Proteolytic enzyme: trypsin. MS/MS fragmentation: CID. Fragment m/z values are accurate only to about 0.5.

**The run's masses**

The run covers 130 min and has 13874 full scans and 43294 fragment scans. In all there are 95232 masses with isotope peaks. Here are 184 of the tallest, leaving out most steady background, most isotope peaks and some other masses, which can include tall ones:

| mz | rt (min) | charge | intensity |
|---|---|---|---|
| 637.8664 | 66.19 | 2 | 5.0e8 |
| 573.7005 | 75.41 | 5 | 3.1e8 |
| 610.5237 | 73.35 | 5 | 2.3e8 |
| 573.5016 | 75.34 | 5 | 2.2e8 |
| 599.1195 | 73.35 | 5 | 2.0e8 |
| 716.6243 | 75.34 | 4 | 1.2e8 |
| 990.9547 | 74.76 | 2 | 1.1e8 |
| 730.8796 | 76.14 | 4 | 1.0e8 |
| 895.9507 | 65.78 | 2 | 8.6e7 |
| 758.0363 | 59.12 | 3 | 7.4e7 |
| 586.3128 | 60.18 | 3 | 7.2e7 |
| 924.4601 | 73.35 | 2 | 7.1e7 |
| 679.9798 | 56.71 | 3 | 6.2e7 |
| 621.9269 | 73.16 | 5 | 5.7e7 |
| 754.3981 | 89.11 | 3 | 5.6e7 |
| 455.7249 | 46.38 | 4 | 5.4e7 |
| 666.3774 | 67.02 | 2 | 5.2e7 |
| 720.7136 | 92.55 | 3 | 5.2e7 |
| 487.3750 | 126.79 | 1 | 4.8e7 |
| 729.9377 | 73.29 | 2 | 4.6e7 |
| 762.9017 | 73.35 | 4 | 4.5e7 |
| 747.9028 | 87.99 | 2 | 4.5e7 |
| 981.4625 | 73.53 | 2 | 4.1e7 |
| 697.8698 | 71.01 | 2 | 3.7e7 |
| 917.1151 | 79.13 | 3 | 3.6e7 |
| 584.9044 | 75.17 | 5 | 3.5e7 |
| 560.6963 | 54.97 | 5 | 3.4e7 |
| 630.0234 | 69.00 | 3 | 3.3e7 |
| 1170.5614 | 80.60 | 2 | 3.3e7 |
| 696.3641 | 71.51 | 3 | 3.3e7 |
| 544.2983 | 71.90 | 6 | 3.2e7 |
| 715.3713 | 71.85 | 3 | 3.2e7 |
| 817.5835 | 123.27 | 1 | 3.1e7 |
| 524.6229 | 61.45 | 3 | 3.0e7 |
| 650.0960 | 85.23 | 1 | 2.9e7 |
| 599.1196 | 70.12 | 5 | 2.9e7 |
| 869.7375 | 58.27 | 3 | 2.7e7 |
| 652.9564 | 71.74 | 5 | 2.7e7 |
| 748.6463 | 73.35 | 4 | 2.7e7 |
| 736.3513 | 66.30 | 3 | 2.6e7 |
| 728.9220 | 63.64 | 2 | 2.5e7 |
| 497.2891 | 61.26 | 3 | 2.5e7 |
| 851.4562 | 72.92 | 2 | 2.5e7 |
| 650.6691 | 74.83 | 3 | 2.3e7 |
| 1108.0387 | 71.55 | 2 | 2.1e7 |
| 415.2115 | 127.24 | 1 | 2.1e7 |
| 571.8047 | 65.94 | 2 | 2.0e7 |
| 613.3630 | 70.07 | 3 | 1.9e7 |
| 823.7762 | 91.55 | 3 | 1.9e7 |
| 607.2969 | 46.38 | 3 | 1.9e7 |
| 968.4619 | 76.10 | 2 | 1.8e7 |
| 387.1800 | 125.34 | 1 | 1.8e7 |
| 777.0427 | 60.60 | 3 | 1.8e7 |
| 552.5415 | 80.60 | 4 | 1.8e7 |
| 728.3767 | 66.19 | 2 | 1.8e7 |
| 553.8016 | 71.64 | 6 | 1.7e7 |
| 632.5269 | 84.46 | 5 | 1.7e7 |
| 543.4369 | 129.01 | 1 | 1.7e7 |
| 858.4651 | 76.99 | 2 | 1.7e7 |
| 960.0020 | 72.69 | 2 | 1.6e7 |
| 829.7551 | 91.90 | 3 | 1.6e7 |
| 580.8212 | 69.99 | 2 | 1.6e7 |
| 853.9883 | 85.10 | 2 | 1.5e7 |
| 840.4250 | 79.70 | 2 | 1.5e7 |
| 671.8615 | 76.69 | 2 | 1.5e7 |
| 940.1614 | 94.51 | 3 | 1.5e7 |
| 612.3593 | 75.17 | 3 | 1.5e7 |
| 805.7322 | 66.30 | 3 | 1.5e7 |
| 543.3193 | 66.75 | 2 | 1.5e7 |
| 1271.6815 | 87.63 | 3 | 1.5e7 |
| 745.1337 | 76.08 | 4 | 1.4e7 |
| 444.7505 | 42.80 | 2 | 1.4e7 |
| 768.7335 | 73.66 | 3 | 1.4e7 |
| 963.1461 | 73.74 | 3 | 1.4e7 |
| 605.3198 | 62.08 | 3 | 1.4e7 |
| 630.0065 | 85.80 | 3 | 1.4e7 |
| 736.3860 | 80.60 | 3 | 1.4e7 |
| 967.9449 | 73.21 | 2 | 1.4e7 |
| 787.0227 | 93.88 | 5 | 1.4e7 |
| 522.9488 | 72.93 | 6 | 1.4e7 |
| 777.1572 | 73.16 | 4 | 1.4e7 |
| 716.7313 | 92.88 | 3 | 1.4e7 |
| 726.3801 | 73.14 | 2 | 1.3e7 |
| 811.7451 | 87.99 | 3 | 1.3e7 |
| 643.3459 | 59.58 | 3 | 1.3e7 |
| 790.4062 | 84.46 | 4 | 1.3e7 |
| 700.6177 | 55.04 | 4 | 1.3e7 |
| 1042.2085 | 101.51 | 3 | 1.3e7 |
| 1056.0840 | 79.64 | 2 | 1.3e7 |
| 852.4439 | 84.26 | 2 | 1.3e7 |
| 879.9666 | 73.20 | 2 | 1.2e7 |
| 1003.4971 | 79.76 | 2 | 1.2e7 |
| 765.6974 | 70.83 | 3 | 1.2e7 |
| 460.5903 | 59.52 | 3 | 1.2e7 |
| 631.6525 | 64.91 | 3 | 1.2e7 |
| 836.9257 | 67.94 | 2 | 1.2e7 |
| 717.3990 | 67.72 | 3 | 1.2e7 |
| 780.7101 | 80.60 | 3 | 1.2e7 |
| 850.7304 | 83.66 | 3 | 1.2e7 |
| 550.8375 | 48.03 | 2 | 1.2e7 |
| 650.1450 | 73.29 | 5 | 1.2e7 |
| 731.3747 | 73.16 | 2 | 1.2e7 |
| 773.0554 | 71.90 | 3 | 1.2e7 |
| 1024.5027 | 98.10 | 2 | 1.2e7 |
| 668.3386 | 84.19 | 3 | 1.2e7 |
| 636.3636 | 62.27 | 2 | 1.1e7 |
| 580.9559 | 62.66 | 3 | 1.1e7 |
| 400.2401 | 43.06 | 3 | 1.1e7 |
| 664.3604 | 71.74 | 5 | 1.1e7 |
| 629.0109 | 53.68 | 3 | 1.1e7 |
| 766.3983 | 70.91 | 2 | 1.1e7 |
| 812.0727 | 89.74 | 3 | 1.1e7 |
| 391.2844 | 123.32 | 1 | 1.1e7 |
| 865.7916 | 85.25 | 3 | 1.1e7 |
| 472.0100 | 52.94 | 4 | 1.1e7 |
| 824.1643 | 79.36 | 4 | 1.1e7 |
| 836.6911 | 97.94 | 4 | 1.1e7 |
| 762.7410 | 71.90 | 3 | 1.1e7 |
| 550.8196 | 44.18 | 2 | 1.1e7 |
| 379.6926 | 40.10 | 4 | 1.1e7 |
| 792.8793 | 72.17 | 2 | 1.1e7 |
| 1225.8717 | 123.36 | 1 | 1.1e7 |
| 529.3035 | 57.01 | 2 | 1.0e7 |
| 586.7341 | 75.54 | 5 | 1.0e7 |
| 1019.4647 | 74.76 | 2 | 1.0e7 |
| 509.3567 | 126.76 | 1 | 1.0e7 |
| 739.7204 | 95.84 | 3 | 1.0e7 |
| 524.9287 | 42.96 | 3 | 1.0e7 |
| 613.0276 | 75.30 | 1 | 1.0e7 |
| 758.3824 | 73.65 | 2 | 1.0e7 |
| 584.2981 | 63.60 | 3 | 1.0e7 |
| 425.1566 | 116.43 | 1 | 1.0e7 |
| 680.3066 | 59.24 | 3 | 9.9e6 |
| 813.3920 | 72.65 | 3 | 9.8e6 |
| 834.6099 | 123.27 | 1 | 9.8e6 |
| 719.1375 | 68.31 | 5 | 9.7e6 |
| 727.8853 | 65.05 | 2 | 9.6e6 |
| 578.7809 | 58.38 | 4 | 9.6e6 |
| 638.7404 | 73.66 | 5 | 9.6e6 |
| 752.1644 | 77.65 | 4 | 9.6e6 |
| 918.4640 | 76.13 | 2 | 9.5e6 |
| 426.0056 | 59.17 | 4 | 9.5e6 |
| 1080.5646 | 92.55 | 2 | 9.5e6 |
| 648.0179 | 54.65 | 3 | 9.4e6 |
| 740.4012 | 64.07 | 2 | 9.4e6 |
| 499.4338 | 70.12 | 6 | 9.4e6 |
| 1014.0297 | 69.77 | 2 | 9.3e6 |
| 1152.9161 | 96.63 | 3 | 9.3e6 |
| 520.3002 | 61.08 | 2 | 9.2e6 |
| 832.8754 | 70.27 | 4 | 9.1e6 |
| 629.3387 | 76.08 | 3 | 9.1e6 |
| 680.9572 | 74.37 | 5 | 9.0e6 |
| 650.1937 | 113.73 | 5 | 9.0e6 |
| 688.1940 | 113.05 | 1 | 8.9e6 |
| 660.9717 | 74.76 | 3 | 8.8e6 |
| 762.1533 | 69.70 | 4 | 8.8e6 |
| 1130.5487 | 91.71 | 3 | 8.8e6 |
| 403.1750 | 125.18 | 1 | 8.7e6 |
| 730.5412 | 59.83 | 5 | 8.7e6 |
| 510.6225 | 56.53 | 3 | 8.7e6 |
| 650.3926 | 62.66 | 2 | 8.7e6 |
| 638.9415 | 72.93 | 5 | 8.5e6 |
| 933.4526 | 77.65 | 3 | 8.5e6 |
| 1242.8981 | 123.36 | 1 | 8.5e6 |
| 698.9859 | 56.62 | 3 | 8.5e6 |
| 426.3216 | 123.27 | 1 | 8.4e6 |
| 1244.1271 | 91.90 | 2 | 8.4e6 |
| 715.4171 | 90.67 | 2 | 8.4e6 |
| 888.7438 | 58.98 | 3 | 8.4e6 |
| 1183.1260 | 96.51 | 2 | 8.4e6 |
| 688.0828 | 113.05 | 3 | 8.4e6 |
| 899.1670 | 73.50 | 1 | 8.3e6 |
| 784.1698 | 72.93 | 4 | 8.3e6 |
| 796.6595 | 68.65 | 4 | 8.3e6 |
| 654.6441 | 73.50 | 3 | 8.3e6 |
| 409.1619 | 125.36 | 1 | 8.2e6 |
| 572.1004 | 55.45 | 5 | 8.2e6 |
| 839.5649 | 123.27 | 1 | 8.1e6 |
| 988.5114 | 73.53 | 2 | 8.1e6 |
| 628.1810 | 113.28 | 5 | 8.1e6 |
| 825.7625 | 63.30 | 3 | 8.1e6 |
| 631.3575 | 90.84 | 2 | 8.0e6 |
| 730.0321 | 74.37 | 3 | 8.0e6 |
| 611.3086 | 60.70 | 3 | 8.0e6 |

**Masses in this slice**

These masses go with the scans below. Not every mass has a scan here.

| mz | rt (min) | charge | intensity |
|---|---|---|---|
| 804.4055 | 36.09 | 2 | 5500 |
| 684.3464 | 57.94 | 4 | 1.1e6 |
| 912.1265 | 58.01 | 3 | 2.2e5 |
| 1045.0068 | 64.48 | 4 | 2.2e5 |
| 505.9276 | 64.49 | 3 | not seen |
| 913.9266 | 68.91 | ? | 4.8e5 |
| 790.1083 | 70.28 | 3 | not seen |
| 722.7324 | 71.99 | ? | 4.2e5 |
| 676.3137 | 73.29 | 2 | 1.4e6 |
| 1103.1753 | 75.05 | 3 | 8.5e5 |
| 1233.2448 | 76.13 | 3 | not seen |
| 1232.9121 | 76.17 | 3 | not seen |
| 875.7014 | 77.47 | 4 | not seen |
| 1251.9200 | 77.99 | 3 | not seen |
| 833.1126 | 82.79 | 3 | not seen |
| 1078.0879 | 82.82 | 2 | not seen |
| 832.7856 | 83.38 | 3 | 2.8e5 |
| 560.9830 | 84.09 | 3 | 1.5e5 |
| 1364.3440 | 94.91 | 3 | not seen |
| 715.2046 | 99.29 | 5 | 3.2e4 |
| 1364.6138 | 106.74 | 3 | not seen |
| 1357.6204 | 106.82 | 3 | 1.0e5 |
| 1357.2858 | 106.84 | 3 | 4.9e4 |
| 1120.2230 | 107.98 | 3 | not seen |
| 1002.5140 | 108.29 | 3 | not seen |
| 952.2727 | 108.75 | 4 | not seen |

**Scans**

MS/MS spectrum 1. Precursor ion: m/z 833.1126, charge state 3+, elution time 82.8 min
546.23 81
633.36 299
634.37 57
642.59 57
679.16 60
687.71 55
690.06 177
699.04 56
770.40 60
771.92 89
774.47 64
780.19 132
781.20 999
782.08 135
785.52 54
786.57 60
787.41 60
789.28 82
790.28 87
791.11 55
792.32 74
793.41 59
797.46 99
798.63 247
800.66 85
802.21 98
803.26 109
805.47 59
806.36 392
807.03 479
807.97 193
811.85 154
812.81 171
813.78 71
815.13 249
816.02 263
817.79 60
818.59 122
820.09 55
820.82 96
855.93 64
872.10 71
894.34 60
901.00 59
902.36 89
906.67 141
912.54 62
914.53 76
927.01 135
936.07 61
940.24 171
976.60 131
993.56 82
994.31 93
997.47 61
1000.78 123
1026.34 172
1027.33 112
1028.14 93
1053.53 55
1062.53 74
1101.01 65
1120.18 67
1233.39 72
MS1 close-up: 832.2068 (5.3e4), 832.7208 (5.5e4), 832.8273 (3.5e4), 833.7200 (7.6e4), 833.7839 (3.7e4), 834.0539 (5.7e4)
Best hit: RASELAVSEVAGLLQADLQN(deam)GLNK (25%)
Annotation:
546.23 → y5
633.36 → b13-H2O++
642.59 → b13++
690.06 → b14-H2O++
699.04 → b14++
770.40 → y7-NH3
797.46 → b8-NH3
798.63 → b16++
855.93 → b17++
902.36 → y8
912.54 → b18++
976.60 → b19++
1062.53 → b21++

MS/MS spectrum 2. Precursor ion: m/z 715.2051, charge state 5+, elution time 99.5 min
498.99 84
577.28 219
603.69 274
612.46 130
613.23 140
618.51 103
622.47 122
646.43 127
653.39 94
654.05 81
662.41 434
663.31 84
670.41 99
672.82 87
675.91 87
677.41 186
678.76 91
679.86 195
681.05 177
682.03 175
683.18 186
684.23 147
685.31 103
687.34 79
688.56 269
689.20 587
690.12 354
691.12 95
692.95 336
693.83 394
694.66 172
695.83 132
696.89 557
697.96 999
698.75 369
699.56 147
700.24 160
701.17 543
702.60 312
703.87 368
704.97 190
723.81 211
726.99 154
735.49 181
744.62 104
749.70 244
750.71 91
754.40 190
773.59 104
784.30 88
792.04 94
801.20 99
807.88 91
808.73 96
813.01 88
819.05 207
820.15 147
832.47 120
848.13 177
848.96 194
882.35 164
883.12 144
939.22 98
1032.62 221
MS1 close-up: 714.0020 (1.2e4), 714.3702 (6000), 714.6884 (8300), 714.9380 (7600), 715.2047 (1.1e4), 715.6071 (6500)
Best hit: LNDSNKILVQQTLNILQQLAVAMGANIRQHVK via the M+1 peak (90%)
Annotation:
662.41 → y12++
697.96 → y13++
848.13 → b15++
939.22 → y17++
1032.62 → b18++

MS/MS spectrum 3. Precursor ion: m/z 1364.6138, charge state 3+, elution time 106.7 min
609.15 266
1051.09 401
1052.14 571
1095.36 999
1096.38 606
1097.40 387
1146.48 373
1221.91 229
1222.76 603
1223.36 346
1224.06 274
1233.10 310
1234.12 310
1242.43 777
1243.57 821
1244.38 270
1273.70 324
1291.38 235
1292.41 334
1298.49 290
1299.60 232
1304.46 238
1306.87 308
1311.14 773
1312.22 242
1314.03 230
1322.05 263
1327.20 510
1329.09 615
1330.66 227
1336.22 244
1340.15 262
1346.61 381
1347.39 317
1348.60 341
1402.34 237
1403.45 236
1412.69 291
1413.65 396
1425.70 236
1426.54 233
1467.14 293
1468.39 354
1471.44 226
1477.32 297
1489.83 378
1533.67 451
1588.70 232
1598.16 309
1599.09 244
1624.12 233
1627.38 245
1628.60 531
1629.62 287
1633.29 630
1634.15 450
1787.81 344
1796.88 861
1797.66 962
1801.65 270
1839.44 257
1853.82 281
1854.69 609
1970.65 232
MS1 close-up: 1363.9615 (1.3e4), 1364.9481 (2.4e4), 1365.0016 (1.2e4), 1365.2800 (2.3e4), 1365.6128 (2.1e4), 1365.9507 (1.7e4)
Best hit: SLGQNPTEAELQDMINEVDADGNGTIDFPEFLTMMAR with a sodium ion in place of a proton (+21.982 Da); the site is not settled (40%)
Annotation:
609.15 → y5
1095.36 → y9
1096.38 → y9 13C
1223.36 → b23-H2O++
1233.10 → y22++
1242.43 → y10
1412.69 → y25++
1425.70 → b27++
1533.67 → y27++
1588.70 → y28-H2O++
1598.16 → y28++
1624.12 → y29-H2O++
1628.60 → y14
1629.62 → y14 13C
1633.29 → y29++
1796.88 → y32++
1853.82 → y33++

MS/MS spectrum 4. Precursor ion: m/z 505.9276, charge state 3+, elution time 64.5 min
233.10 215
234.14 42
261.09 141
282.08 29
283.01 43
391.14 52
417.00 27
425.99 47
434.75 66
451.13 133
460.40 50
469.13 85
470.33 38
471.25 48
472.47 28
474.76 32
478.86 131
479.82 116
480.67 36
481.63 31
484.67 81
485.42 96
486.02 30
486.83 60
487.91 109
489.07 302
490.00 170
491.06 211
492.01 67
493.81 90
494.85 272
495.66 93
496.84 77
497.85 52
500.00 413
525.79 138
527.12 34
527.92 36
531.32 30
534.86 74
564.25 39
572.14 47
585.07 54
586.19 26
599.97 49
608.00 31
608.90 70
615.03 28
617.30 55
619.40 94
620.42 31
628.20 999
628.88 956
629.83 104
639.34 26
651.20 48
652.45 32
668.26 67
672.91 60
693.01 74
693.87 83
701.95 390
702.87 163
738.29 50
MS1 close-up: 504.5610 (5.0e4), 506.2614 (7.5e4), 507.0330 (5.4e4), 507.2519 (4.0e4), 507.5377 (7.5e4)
Best hit: LFSDHEGLEDLLK (99%)
Annotation:
233.10 → a2
261.09 → b2
500.00 → parent-H2O+++
617.30 → y5
628.20 → y11++
701.95 → y12++

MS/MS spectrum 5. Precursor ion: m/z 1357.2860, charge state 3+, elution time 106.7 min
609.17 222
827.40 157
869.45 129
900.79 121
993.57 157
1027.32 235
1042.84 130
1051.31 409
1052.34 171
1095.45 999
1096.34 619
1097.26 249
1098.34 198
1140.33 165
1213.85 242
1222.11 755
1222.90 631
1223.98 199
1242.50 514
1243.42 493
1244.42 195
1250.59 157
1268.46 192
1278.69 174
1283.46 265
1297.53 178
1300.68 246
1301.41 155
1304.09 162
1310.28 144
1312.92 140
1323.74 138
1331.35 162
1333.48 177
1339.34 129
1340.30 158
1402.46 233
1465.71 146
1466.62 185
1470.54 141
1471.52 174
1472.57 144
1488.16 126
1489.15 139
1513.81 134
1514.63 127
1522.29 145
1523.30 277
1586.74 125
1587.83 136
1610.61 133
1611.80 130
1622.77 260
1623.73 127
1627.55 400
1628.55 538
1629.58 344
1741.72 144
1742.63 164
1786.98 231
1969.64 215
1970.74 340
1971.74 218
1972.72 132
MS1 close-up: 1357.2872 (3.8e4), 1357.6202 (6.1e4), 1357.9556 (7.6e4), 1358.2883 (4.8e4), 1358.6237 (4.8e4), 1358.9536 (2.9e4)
Best hit: SLGQNPTEAELQDMINEVDADGNGTIDFPEFLTMMAR (99%)
Annotation:
609.17 → y5
827.40 → b8
869.45 → y7
993.57 → y18++
1027.32 → b10
1042.84 → b19++
1051.31 → y19++
1095.45 → y9
1096.34 → y9 13C
1140.33 → b11
1222.11 → y22++
1242.50 → y10
1243.42 → y10 13C
1268.46 → b12
1278.69 → y23++
1300.68 → b25++
1465.71 → y26++
1470.54 → y12
1488.16 → b28++
1522.29 → y27++
1586.74 → y28++
1610.61 → b15-NH3 or y14-H2O
1627.55 → b15
1628.55 → y14
1629.58 → y14 13C
1741.72 → b16
1969.64 → b18

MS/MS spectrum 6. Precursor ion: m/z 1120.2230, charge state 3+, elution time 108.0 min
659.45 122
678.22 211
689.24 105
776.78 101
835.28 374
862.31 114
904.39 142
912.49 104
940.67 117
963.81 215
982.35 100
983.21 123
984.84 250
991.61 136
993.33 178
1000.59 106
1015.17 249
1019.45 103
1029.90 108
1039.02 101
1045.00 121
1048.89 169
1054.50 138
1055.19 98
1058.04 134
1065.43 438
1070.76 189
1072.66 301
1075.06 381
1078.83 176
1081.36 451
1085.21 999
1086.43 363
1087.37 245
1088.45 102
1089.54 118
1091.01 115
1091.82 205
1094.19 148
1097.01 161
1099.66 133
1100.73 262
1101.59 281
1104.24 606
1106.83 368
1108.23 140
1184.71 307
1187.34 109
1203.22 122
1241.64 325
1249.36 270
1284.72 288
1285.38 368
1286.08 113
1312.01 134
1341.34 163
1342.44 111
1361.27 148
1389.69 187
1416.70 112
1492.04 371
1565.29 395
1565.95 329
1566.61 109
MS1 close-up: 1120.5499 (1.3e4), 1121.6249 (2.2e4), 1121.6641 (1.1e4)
Best hit: (cam)-TAFDDAIAELDTLNEDSYKDSTLIMQLLR (35%)
Annotation:
659.45 → y11++
678.22 → b6
862.31 → b8
963.81 → y16++
1070.76 → y18++
1085.21 → b19++
1104.24 → b10
1184.71 → y20++
1249.36 → y21++
1284.72 → y22++ or b23-H2O++
1341.34 → y23++ or b24-H2O++
1492.04 → y26++
1565.29 → y27++

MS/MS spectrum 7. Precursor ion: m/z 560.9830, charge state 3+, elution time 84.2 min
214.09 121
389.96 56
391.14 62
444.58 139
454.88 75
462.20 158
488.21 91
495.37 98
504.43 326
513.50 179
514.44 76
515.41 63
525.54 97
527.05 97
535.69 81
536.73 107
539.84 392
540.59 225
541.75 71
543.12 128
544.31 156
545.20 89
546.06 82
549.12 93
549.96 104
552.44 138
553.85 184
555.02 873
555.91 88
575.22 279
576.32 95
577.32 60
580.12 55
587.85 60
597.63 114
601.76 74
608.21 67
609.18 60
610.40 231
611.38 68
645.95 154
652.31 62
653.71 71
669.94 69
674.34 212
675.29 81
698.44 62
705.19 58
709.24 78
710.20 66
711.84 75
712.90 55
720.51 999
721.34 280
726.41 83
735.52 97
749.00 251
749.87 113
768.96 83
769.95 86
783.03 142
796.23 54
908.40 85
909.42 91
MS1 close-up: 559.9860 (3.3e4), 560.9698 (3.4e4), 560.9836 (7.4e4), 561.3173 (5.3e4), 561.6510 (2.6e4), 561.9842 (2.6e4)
Best hit: ALTGH(cam)LEEVVLAMLK (25%); or (cam)-ALTGHLEEVVLAMLK (25%); or ALTGHLE(cam)EVVLAMLK (20%); or ALTGHLEE(cam)VVLAMLK (15%)
The site of the modification is ambiguous.
Annotation, taking the likeliest candidate:
391.14 → y3
454.88 → b8++
462.20 → y4
495.37 → b9-H2O++
504.43 → b9++
553.85 → b10++
555.02 → parent-H2O+++
575.22 → y5
576.32 → y5 13C
610.40 → b11++
645.95 → b12++
669.94 → y11++
674.34 → y6
675.29 → y6 13C
698.44 → y12++
749.00 → y13++
908.40 → b8

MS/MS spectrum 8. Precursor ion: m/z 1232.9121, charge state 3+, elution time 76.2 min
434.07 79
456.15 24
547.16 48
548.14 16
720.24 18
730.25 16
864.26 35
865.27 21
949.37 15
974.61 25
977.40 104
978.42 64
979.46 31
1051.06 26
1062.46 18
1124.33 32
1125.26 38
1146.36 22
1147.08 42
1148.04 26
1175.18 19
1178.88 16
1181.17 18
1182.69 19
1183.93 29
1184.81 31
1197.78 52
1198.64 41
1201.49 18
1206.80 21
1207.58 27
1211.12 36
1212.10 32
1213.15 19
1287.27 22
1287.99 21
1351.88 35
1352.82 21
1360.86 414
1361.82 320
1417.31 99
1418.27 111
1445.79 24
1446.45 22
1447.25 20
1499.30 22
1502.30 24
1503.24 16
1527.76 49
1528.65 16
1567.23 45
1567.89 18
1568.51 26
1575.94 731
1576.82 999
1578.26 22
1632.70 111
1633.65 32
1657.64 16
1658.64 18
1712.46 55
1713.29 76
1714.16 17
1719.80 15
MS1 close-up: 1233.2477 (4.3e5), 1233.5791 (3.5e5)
Best hit: C(cam)LC(cam)LPGYIPSDKPNYC(cam)TPLNSALNLDKESDLE (90%)
Annotation:
434.07 → b3
547.16 → b4
548.14 → b4 13C
864.26 → b7
865.27 → b7 13C
977.40 → b8
978.42 → b8 13C
1147.08 → y20++
1211.12 → y21++
1360.86 → y24++
1417.31 → y25++
1575.94 → y28++
1632.70 → y29++
1712.46 → y30++

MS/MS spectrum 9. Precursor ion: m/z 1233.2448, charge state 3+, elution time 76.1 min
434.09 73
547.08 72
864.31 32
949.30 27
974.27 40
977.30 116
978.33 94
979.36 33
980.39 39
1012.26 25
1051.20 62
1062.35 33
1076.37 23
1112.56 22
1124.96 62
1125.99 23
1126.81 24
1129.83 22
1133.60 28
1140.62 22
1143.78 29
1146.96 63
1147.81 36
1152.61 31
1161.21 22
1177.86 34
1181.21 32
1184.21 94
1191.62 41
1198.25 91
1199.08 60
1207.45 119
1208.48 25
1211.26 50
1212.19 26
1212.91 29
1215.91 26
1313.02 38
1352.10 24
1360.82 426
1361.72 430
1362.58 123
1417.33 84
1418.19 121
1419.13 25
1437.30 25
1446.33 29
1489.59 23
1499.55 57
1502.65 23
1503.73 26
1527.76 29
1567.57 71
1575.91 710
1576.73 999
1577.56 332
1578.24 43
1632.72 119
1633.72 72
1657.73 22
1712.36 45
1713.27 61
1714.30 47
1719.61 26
Best hit: C(cam)LC(cam)LPGYIPSDKPNYC(cam)TPLNSALNLDKESDLE via the M+1 peak (40%); or C(cam)LC(cam)LPGYIPSDKPN(deam)YC(cam)TPLNSALNLDKESDLE (30%)
A deamidated peptide is hard to tell from a heavier isotope of the unmodified one.
Annotation, taking the likeliest candidate:
434.09 → b3
547.08 → b4
864.31 → b7
977.30 → b8
1062.35 → y9
1146.96 → y20++
1184.21 → b31+++
1211.26 → y21++
1360.82 → y24++
1417.33 → y25++
1575.91 → y28++
1632.72 → y29++
1657.73 → y15
1712.36 → y30++

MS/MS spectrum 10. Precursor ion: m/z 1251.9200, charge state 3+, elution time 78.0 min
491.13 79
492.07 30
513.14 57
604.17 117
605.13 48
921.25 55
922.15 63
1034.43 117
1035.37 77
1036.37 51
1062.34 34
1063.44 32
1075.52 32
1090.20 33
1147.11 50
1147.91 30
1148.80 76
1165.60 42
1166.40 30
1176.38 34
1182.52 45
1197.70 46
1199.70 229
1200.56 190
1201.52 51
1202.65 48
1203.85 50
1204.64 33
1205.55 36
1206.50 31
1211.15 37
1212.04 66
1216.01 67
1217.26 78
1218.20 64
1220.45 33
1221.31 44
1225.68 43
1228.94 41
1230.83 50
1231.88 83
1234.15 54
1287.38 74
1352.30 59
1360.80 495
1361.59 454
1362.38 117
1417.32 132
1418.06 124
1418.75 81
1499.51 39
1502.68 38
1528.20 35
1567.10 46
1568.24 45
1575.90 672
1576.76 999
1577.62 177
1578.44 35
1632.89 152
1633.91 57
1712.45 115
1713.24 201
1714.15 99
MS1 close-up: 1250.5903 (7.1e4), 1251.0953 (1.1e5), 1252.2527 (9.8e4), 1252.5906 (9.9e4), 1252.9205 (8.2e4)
Best hit: (cam)-C(cam)LC(cam)LPGYIPSDKPNYC(cam)TPLNSALNLDKESDLE (40%)
Annotation:
491.13 → b3
492.07 → b3 13C
604.17 → b4
605.13 → b4 13C
921.25 → b7
1034.43 → b8
1035.37 → b8 13C
1062.34 → y9
1147.11 → y20++
1360.80 → y24++
1417.32 → y25++
1575.90 → y28++
1712.45 → y30++

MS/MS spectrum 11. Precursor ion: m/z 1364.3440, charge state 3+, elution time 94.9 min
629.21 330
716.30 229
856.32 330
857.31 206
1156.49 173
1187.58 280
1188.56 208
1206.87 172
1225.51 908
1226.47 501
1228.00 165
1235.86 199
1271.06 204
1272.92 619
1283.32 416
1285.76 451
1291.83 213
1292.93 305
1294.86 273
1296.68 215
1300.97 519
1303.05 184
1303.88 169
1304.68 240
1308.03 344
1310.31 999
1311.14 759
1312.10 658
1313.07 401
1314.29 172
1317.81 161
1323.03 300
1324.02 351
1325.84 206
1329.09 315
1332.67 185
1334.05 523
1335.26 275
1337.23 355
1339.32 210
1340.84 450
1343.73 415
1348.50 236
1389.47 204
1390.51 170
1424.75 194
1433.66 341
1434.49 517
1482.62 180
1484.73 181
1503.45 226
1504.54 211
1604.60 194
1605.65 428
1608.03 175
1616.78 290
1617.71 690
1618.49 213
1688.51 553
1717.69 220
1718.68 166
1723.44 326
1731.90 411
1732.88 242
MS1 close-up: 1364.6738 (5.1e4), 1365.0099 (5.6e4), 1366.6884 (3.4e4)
Best hit: STSPPSERPLSSSEGLESDFLAVLTDYPSPDISPPIFR (90%)
Annotation:
629.21 → y5
716.30 → y6
1187.58 → b23++
1225.51 → y11
1272.92 → y35+++
1294.86 → b25++
1296.68 → y23++
1389.47 → y25++
1433.66 → b27++ or y26++
1482.62 → b15-NH3 or b28++
1503.45 → y13
1504.54 → y13 13C
1604.60 → y14
1688.51 → b32++
1717.69 → y15
1718.68 → y15 13C
1731.90 → b33++

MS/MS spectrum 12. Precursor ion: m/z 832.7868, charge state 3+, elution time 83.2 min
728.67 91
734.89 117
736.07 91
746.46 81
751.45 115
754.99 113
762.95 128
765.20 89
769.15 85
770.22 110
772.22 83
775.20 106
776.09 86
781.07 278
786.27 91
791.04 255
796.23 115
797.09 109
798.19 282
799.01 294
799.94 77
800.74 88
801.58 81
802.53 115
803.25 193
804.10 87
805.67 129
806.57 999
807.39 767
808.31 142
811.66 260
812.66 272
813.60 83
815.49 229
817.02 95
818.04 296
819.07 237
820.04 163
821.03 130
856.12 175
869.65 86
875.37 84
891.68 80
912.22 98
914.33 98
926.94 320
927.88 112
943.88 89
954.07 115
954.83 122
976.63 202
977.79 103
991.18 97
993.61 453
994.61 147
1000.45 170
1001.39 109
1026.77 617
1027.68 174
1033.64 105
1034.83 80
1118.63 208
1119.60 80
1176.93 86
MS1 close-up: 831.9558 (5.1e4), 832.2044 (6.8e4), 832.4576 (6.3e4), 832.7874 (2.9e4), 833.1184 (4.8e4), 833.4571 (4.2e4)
Best hit: RASELAVSEVAGLLQADLQNGLNK (90%)
Annotation:
762.95 → b15++
856.12 → b17++
976.63 → b19++
1026.77 → y20++
1033.64 → b20++
1118.63 → b22++

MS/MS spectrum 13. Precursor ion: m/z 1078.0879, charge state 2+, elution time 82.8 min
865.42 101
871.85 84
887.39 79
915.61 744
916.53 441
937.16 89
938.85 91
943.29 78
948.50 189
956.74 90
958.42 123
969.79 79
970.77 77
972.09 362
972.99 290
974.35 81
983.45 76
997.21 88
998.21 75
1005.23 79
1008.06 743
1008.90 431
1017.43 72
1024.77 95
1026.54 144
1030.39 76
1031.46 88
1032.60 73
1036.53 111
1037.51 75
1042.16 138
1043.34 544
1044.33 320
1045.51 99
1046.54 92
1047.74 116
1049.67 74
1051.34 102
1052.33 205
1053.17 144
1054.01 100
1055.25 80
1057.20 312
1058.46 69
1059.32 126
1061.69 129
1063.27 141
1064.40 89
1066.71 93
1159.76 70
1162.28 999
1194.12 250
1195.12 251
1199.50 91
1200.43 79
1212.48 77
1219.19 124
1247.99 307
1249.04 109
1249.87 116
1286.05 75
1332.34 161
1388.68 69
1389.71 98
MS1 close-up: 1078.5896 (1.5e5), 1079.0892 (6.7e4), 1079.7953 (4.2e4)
Best hit: LVLPSGMEELQAQLEKELK (90%)
Annotation:
887.39 → y7
915.61 → y16++
958.42 → y8
972.09 → y17++

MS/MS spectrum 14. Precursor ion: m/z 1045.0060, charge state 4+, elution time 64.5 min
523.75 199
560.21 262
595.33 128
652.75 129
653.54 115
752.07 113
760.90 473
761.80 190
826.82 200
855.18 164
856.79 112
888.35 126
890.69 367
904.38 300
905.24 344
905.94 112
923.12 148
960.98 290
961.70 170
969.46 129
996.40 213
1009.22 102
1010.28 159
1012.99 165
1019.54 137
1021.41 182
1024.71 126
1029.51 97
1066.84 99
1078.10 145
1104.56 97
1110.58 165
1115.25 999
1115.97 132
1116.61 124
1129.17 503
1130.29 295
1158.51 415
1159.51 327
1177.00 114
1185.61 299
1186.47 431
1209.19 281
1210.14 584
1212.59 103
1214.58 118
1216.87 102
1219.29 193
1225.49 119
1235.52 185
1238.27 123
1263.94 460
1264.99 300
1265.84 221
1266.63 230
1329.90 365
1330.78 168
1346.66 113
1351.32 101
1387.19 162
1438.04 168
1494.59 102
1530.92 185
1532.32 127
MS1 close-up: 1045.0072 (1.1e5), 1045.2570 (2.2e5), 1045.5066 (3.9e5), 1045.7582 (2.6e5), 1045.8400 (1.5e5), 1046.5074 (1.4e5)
Best hit: (cam)-RPPDAGGC(cam)LHADTDMGVLC(cam)PTGC(cam)TLQQTLLNQERPIK (15%); or RPPDAGGC(cam)LH(cam)ADTDMGVLC(cam)PTGC(cam)TLQQTLLNQERPIK (10%)
The site of the modification is ambiguous.
Annotation, taking the likeliest candidate:
595.33 → b11++
652.75 → b12++
760.90 → b14++
855.18 → b16++
904.38 → b17++ or b25+++
960.98 → b18++
1110.58 → y9
1129.17 → y19++
1185.61 → y20++
1235.52 → y21++
1263.94 → y22++
1346.66 → b25-H2O++
1387.19 → y24++
1494.59 → y26++

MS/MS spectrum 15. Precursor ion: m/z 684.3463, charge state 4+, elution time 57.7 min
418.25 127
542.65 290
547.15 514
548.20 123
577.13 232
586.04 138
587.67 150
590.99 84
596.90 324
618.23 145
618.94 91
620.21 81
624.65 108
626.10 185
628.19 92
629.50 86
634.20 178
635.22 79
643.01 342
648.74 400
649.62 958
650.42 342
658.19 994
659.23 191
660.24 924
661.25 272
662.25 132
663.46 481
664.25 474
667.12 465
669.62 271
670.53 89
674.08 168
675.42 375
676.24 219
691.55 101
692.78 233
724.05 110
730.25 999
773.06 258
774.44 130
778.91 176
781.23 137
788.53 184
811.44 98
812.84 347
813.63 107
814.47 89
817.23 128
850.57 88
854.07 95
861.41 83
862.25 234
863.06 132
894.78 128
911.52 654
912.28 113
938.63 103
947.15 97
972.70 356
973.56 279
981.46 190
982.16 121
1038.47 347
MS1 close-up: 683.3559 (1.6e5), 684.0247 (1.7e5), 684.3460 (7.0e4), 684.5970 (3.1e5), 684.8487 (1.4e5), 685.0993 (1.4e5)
Best hit: KQAQVKENENVINEYSSILEDQR (98%)
Annotation:
418.25 → y3
547.15 → y4
548.20 → y4 13C
596.90 → b15+++
660.24 → y5
661.25 → y5 13C
691.55 → b12++
730.25 → b19+++
812.84 → b14++
981.46 → b17++
1038.47 → b18++ or b9-NH3

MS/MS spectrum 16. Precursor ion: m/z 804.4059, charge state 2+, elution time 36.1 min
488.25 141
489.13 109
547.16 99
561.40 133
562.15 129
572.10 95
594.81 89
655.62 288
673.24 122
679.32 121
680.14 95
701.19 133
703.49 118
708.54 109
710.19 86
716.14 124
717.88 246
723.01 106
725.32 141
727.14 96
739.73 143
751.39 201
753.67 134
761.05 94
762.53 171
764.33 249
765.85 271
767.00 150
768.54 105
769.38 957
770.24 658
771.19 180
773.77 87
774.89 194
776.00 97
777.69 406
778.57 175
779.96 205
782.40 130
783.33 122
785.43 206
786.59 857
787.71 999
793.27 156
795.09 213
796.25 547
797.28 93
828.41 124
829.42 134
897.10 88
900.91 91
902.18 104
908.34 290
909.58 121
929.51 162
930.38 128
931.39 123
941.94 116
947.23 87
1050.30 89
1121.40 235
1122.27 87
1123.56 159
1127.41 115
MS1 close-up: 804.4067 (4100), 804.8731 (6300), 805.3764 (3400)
Best hit: NALWH(cam)TGNTPGQVR (40%)
Annotation:
679.32 → b5
796.25 → parent-NH3++
828.41 → y8
929.51 → y9
1123.56 → y10

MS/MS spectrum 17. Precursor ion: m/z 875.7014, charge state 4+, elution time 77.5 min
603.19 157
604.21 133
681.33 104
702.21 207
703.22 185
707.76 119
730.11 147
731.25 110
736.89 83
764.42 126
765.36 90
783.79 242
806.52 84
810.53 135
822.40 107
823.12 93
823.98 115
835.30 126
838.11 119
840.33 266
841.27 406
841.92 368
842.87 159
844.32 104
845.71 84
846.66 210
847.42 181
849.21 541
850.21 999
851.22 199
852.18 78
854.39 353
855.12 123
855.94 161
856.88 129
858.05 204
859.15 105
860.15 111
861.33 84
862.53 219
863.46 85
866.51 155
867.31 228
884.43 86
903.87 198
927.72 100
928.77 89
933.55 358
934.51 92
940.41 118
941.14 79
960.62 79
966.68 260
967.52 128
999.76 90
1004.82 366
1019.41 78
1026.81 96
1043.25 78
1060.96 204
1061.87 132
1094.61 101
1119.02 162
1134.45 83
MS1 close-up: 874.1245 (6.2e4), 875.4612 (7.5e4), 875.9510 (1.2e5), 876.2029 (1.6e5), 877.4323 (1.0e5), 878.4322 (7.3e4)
Best hit: SFQHLLQTLNRPDSELQLSTGN(deam)GLFVNNDLK (50%); or SFQHLLQTLN(deam)RPDSELQLSTGNGLFVNNDLK (10%); or SFQHLLQTLNRPDSELQLSTGNGLFVNN(deam)DLK (5%); or SFQHLLQTLNRPDSELQLSTGNGLFVN(deam)NDLK (5%)
The site of the modification is ambiguous.
Annotation, taking the likeliest candidate:
603.19 → y5
702.21 → y6
849.21 → y7
854.39 → b7
867.31 → y16++
933.55 → b25+++
940.41 → b16++
1004.82 → b17++ or b27+++
1019.41 → y9
1060.96 → b18++
1134.45 → y10

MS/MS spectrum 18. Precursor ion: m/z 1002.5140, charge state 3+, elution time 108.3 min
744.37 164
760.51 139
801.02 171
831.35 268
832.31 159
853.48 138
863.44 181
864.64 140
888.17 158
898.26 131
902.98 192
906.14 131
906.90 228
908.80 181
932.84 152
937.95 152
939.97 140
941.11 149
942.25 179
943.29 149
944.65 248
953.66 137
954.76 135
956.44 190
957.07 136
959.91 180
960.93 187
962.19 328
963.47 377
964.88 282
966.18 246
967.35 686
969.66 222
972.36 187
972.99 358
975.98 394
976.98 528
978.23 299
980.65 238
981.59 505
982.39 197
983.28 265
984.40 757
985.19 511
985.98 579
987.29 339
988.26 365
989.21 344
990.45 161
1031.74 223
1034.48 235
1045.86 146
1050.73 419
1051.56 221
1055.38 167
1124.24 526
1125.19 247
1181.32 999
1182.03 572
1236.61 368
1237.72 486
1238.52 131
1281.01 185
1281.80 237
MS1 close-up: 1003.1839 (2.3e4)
Best hit: EADESLNFEEQILEAAK(cam)SIAAATSALVK (20%); or EADESLNFEEQILE(cam)AAKSIAAATSALVK (15%)
The site of the modification is ambiguous.
Annotation, taking the likeliest candidate:
760.51 → y8
801.02 → y16++
831.35 → y9
832.31 → y9 13C
944.65 → y10
985.98 → y19++
988.26 → b17++
1031.74 → y11 or b18++
1050.73 → y20++
1124.24 → y21++
1181.32 → y22++
1237.72 → y23++

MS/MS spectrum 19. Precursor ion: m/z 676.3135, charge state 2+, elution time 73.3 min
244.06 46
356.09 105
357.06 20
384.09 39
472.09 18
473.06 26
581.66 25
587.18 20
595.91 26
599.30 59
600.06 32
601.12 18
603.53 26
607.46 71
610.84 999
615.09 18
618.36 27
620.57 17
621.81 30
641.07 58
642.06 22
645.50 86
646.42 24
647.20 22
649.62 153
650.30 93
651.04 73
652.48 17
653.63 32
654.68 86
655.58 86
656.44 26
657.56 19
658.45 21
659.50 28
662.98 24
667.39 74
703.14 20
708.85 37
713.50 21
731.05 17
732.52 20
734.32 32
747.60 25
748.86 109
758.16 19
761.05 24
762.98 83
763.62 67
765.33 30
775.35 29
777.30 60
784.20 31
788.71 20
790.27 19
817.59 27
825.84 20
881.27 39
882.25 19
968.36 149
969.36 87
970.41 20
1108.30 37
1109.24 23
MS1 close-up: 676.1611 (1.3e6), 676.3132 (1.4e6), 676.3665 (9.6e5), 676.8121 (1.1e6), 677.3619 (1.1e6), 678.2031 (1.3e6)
Best hit: (cam)-YYSFFDLDPK (40%)
Annotation:
244.06 → y2
356.09 → a2
384.09 → b2
587.18 → y5
667.39 → parent-H2O++
734.32 → y6
765.33 → b5
881.27 → y7
882.25 → y7 13C
968.36 → y8
969.36 → y8 13C
1108.30 → b8
1109.24 → b8 13C

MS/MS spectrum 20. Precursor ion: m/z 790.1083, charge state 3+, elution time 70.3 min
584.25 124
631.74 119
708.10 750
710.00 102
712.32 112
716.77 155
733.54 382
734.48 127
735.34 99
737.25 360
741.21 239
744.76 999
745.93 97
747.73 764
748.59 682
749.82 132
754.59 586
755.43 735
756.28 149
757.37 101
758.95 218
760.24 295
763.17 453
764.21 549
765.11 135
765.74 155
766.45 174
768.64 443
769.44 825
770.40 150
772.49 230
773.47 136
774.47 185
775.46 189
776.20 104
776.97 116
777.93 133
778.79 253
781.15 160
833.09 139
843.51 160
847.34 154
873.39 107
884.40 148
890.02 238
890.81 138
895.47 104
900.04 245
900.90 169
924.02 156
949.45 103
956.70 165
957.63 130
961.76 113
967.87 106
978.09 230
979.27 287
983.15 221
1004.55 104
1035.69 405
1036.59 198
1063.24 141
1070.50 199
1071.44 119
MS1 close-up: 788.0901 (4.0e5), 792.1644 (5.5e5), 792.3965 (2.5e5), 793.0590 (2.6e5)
Best hit: GLKDGVILC(cam)TLMNKLQPGSVPK (99%)
Annotation:
584.25 → y6
712.32 → y7
733.54 → y20+++
772.49 → b14++
843.51 → y15++
900.04 → y16++
978.09 → y18++
1035.69 → y19++
1063.24 → b20++

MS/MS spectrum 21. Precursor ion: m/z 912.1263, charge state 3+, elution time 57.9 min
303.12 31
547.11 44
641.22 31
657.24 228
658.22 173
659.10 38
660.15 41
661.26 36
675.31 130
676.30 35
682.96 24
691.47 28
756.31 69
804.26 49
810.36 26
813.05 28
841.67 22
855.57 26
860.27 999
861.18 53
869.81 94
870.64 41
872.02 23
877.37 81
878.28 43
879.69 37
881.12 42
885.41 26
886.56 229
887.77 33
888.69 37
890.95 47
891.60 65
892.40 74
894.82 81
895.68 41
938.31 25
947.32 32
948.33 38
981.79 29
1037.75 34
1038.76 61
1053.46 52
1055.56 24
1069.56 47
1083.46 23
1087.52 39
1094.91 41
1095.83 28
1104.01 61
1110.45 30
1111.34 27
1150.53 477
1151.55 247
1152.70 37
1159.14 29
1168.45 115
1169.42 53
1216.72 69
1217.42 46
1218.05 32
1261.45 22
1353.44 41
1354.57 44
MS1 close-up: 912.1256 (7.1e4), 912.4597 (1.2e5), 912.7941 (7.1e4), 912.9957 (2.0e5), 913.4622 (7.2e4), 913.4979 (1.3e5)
The same neutral mass as scan 15, at another charge and at about the same time. Recurring here: that scan's b12++, y4 and y5.
Best hit: KQAQVKENENVINEYSSILEDQR (99%)
Annotation:
303.12 → y2
547.11 → y4
660.15 → y5
691.47 → b12++
860.27 → y7
861.18 → y7 13C
869.81 → y22+++
894.82 → b15++
947.32 → y8
1055.56 → b9
1110.45 → y9
1150.53 → b20-NH3++ or b20-H2O++
1159.14 → b20++
1216.72 → b21++
1353.44 → y11
1354.57 → y11 13C

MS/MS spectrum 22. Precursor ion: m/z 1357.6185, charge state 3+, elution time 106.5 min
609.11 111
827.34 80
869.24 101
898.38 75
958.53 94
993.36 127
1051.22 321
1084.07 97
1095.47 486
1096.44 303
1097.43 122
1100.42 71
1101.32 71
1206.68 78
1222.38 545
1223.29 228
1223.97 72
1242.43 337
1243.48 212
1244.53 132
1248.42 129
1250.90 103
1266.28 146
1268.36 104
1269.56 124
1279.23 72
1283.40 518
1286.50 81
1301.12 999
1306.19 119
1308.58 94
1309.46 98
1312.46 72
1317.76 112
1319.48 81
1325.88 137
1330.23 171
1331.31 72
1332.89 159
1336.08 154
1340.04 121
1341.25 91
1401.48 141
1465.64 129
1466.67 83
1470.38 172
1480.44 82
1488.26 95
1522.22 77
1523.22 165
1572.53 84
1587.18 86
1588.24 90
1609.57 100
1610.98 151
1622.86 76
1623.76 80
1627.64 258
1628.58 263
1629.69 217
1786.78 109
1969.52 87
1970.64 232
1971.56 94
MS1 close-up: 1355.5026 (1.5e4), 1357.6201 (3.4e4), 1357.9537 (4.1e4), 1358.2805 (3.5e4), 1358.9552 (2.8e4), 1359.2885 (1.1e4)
Best hit: SLGQNPTEAELQDMINEVDADGNGTIDFPEFLTMMAR via the M+1 peak (60%); or SLGQNPTEAELQDMINEVDADGN(deam)GTIDFPEFLTMMAR (20%); or SLGQNPTEAELQDMIN(deam)EVDADGNGTIDFPEFLTMMAR (5%)
Annotation, taking the likeliest candidate:
609.11 → y5
827.34 → b8
869.24 → y7
898.38 → b9
993.36 → y18++
1051.22 → y19++
1095.47 → y9
1096.44 → y9 13C
1100.42 → y20++
1222.38 → y22++
1242.43 → y10
1243.48 → y10 13C
1268.36 → b12
1269.56 → y23-H2O++
1401.48 → y25++
1465.64 → y26++
1470.38 → y12
1488.26 → b28++
1522.22 → y27++
1587.18 → y28++
1609.57 → b15-H2O
1627.64 → b15

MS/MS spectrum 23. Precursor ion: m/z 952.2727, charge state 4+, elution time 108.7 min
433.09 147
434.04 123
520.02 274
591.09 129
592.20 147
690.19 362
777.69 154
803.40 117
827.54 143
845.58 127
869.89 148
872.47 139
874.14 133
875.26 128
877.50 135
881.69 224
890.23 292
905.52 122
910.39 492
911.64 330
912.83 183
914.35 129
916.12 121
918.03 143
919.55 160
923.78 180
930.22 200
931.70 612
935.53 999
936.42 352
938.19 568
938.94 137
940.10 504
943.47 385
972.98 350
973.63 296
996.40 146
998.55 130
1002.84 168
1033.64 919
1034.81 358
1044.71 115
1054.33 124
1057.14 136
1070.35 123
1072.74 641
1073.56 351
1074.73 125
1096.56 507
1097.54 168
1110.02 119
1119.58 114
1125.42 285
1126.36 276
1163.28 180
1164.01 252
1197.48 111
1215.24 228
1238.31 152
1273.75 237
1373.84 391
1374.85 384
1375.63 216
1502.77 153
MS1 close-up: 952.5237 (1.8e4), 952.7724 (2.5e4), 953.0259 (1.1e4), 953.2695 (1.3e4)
Best hit: no peptide assigned

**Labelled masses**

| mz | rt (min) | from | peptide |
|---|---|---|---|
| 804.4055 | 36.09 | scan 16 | NALWH(cam)TGNTPGQVR (only a guess) |
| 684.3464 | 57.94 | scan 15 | KQAQVKENENVINEYSSILEDQR |
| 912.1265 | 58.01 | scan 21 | KQAQVKENENVINEYSSILEDQR |
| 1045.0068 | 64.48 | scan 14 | (cam)-RPPDAGGC(cam)LHADTDMGVLC(cam)PTGC(cam)TLQQTLLNQERPIK (only a guess) |
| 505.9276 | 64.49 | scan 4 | LFSDHEGLEDLLK |
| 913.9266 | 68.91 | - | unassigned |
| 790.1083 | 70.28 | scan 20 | GLKDGVILC(cam)TLMNKLQPGSVPK |
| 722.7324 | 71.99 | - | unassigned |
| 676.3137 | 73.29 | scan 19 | (cam)-YYSFFDLDPK (only a guess) |
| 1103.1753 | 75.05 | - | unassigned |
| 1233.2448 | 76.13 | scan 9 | C(cam)LC(cam)LPGYIPSDKPNYC(cam)TPLNSALNLDKESDLE via the M+1 peak (only a guess) |
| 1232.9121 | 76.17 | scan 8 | C(cam)LC(cam)LPGYIPSDKPNYC(cam)TPLNSALNLDKESDLE |
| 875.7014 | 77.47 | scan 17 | SFQHLLQTLNRPDSELQLSTGN(deam)GLFVNNDLK (uncertain) |
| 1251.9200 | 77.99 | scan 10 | (cam)-C(cam)LC(cam)LPGYIPSDKPNYC(cam)TPLNSALNLDKESDLE (only a guess) |
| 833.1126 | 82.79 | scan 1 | RASELAVSEVAGLLQADLQN(deam)GLNK (only a guess) |
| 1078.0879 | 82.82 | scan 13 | LVLPSGMEELQAQLEKELK |
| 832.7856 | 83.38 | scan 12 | RASELAVSEVAGLLQADLQNGLNK |
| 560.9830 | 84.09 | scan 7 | ALTGH(cam)LEEVVLAMLK (site uncertain) |
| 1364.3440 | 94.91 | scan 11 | STSPPSERPLSSSEGLESDFLAVLTDYPSPDISPPIFR |
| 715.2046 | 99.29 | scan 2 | LNDSNKILVQQTLNILQQLAVAMGANIRQHVK via the M+1 peak |
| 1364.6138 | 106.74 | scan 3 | SLGQNPTEAELQDMINEVDADGNGTIDFPEFLTMMAR, carrying a sodium ion in place of a proton (+21.982 Da) at an undetermined site (only a guess) |
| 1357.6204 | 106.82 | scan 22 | SLGQNPTEAELQDMINEVDADGNGTIDFPEFLTMMAR via the M+1 peak (modification uncertain) |
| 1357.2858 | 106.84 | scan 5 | SLGQNPTEAELQDMINEVDADGNGTIDFPEFLTMMAR |
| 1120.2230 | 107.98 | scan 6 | (cam)-TAFDDAIAELDTLNEDSYKDSTLIMQLLR (only a guess) |
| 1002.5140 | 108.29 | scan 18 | EADESLNFEEQILEAAK(cam)SIAAATSALVK (only a guess) |
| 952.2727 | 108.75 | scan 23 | unassigned |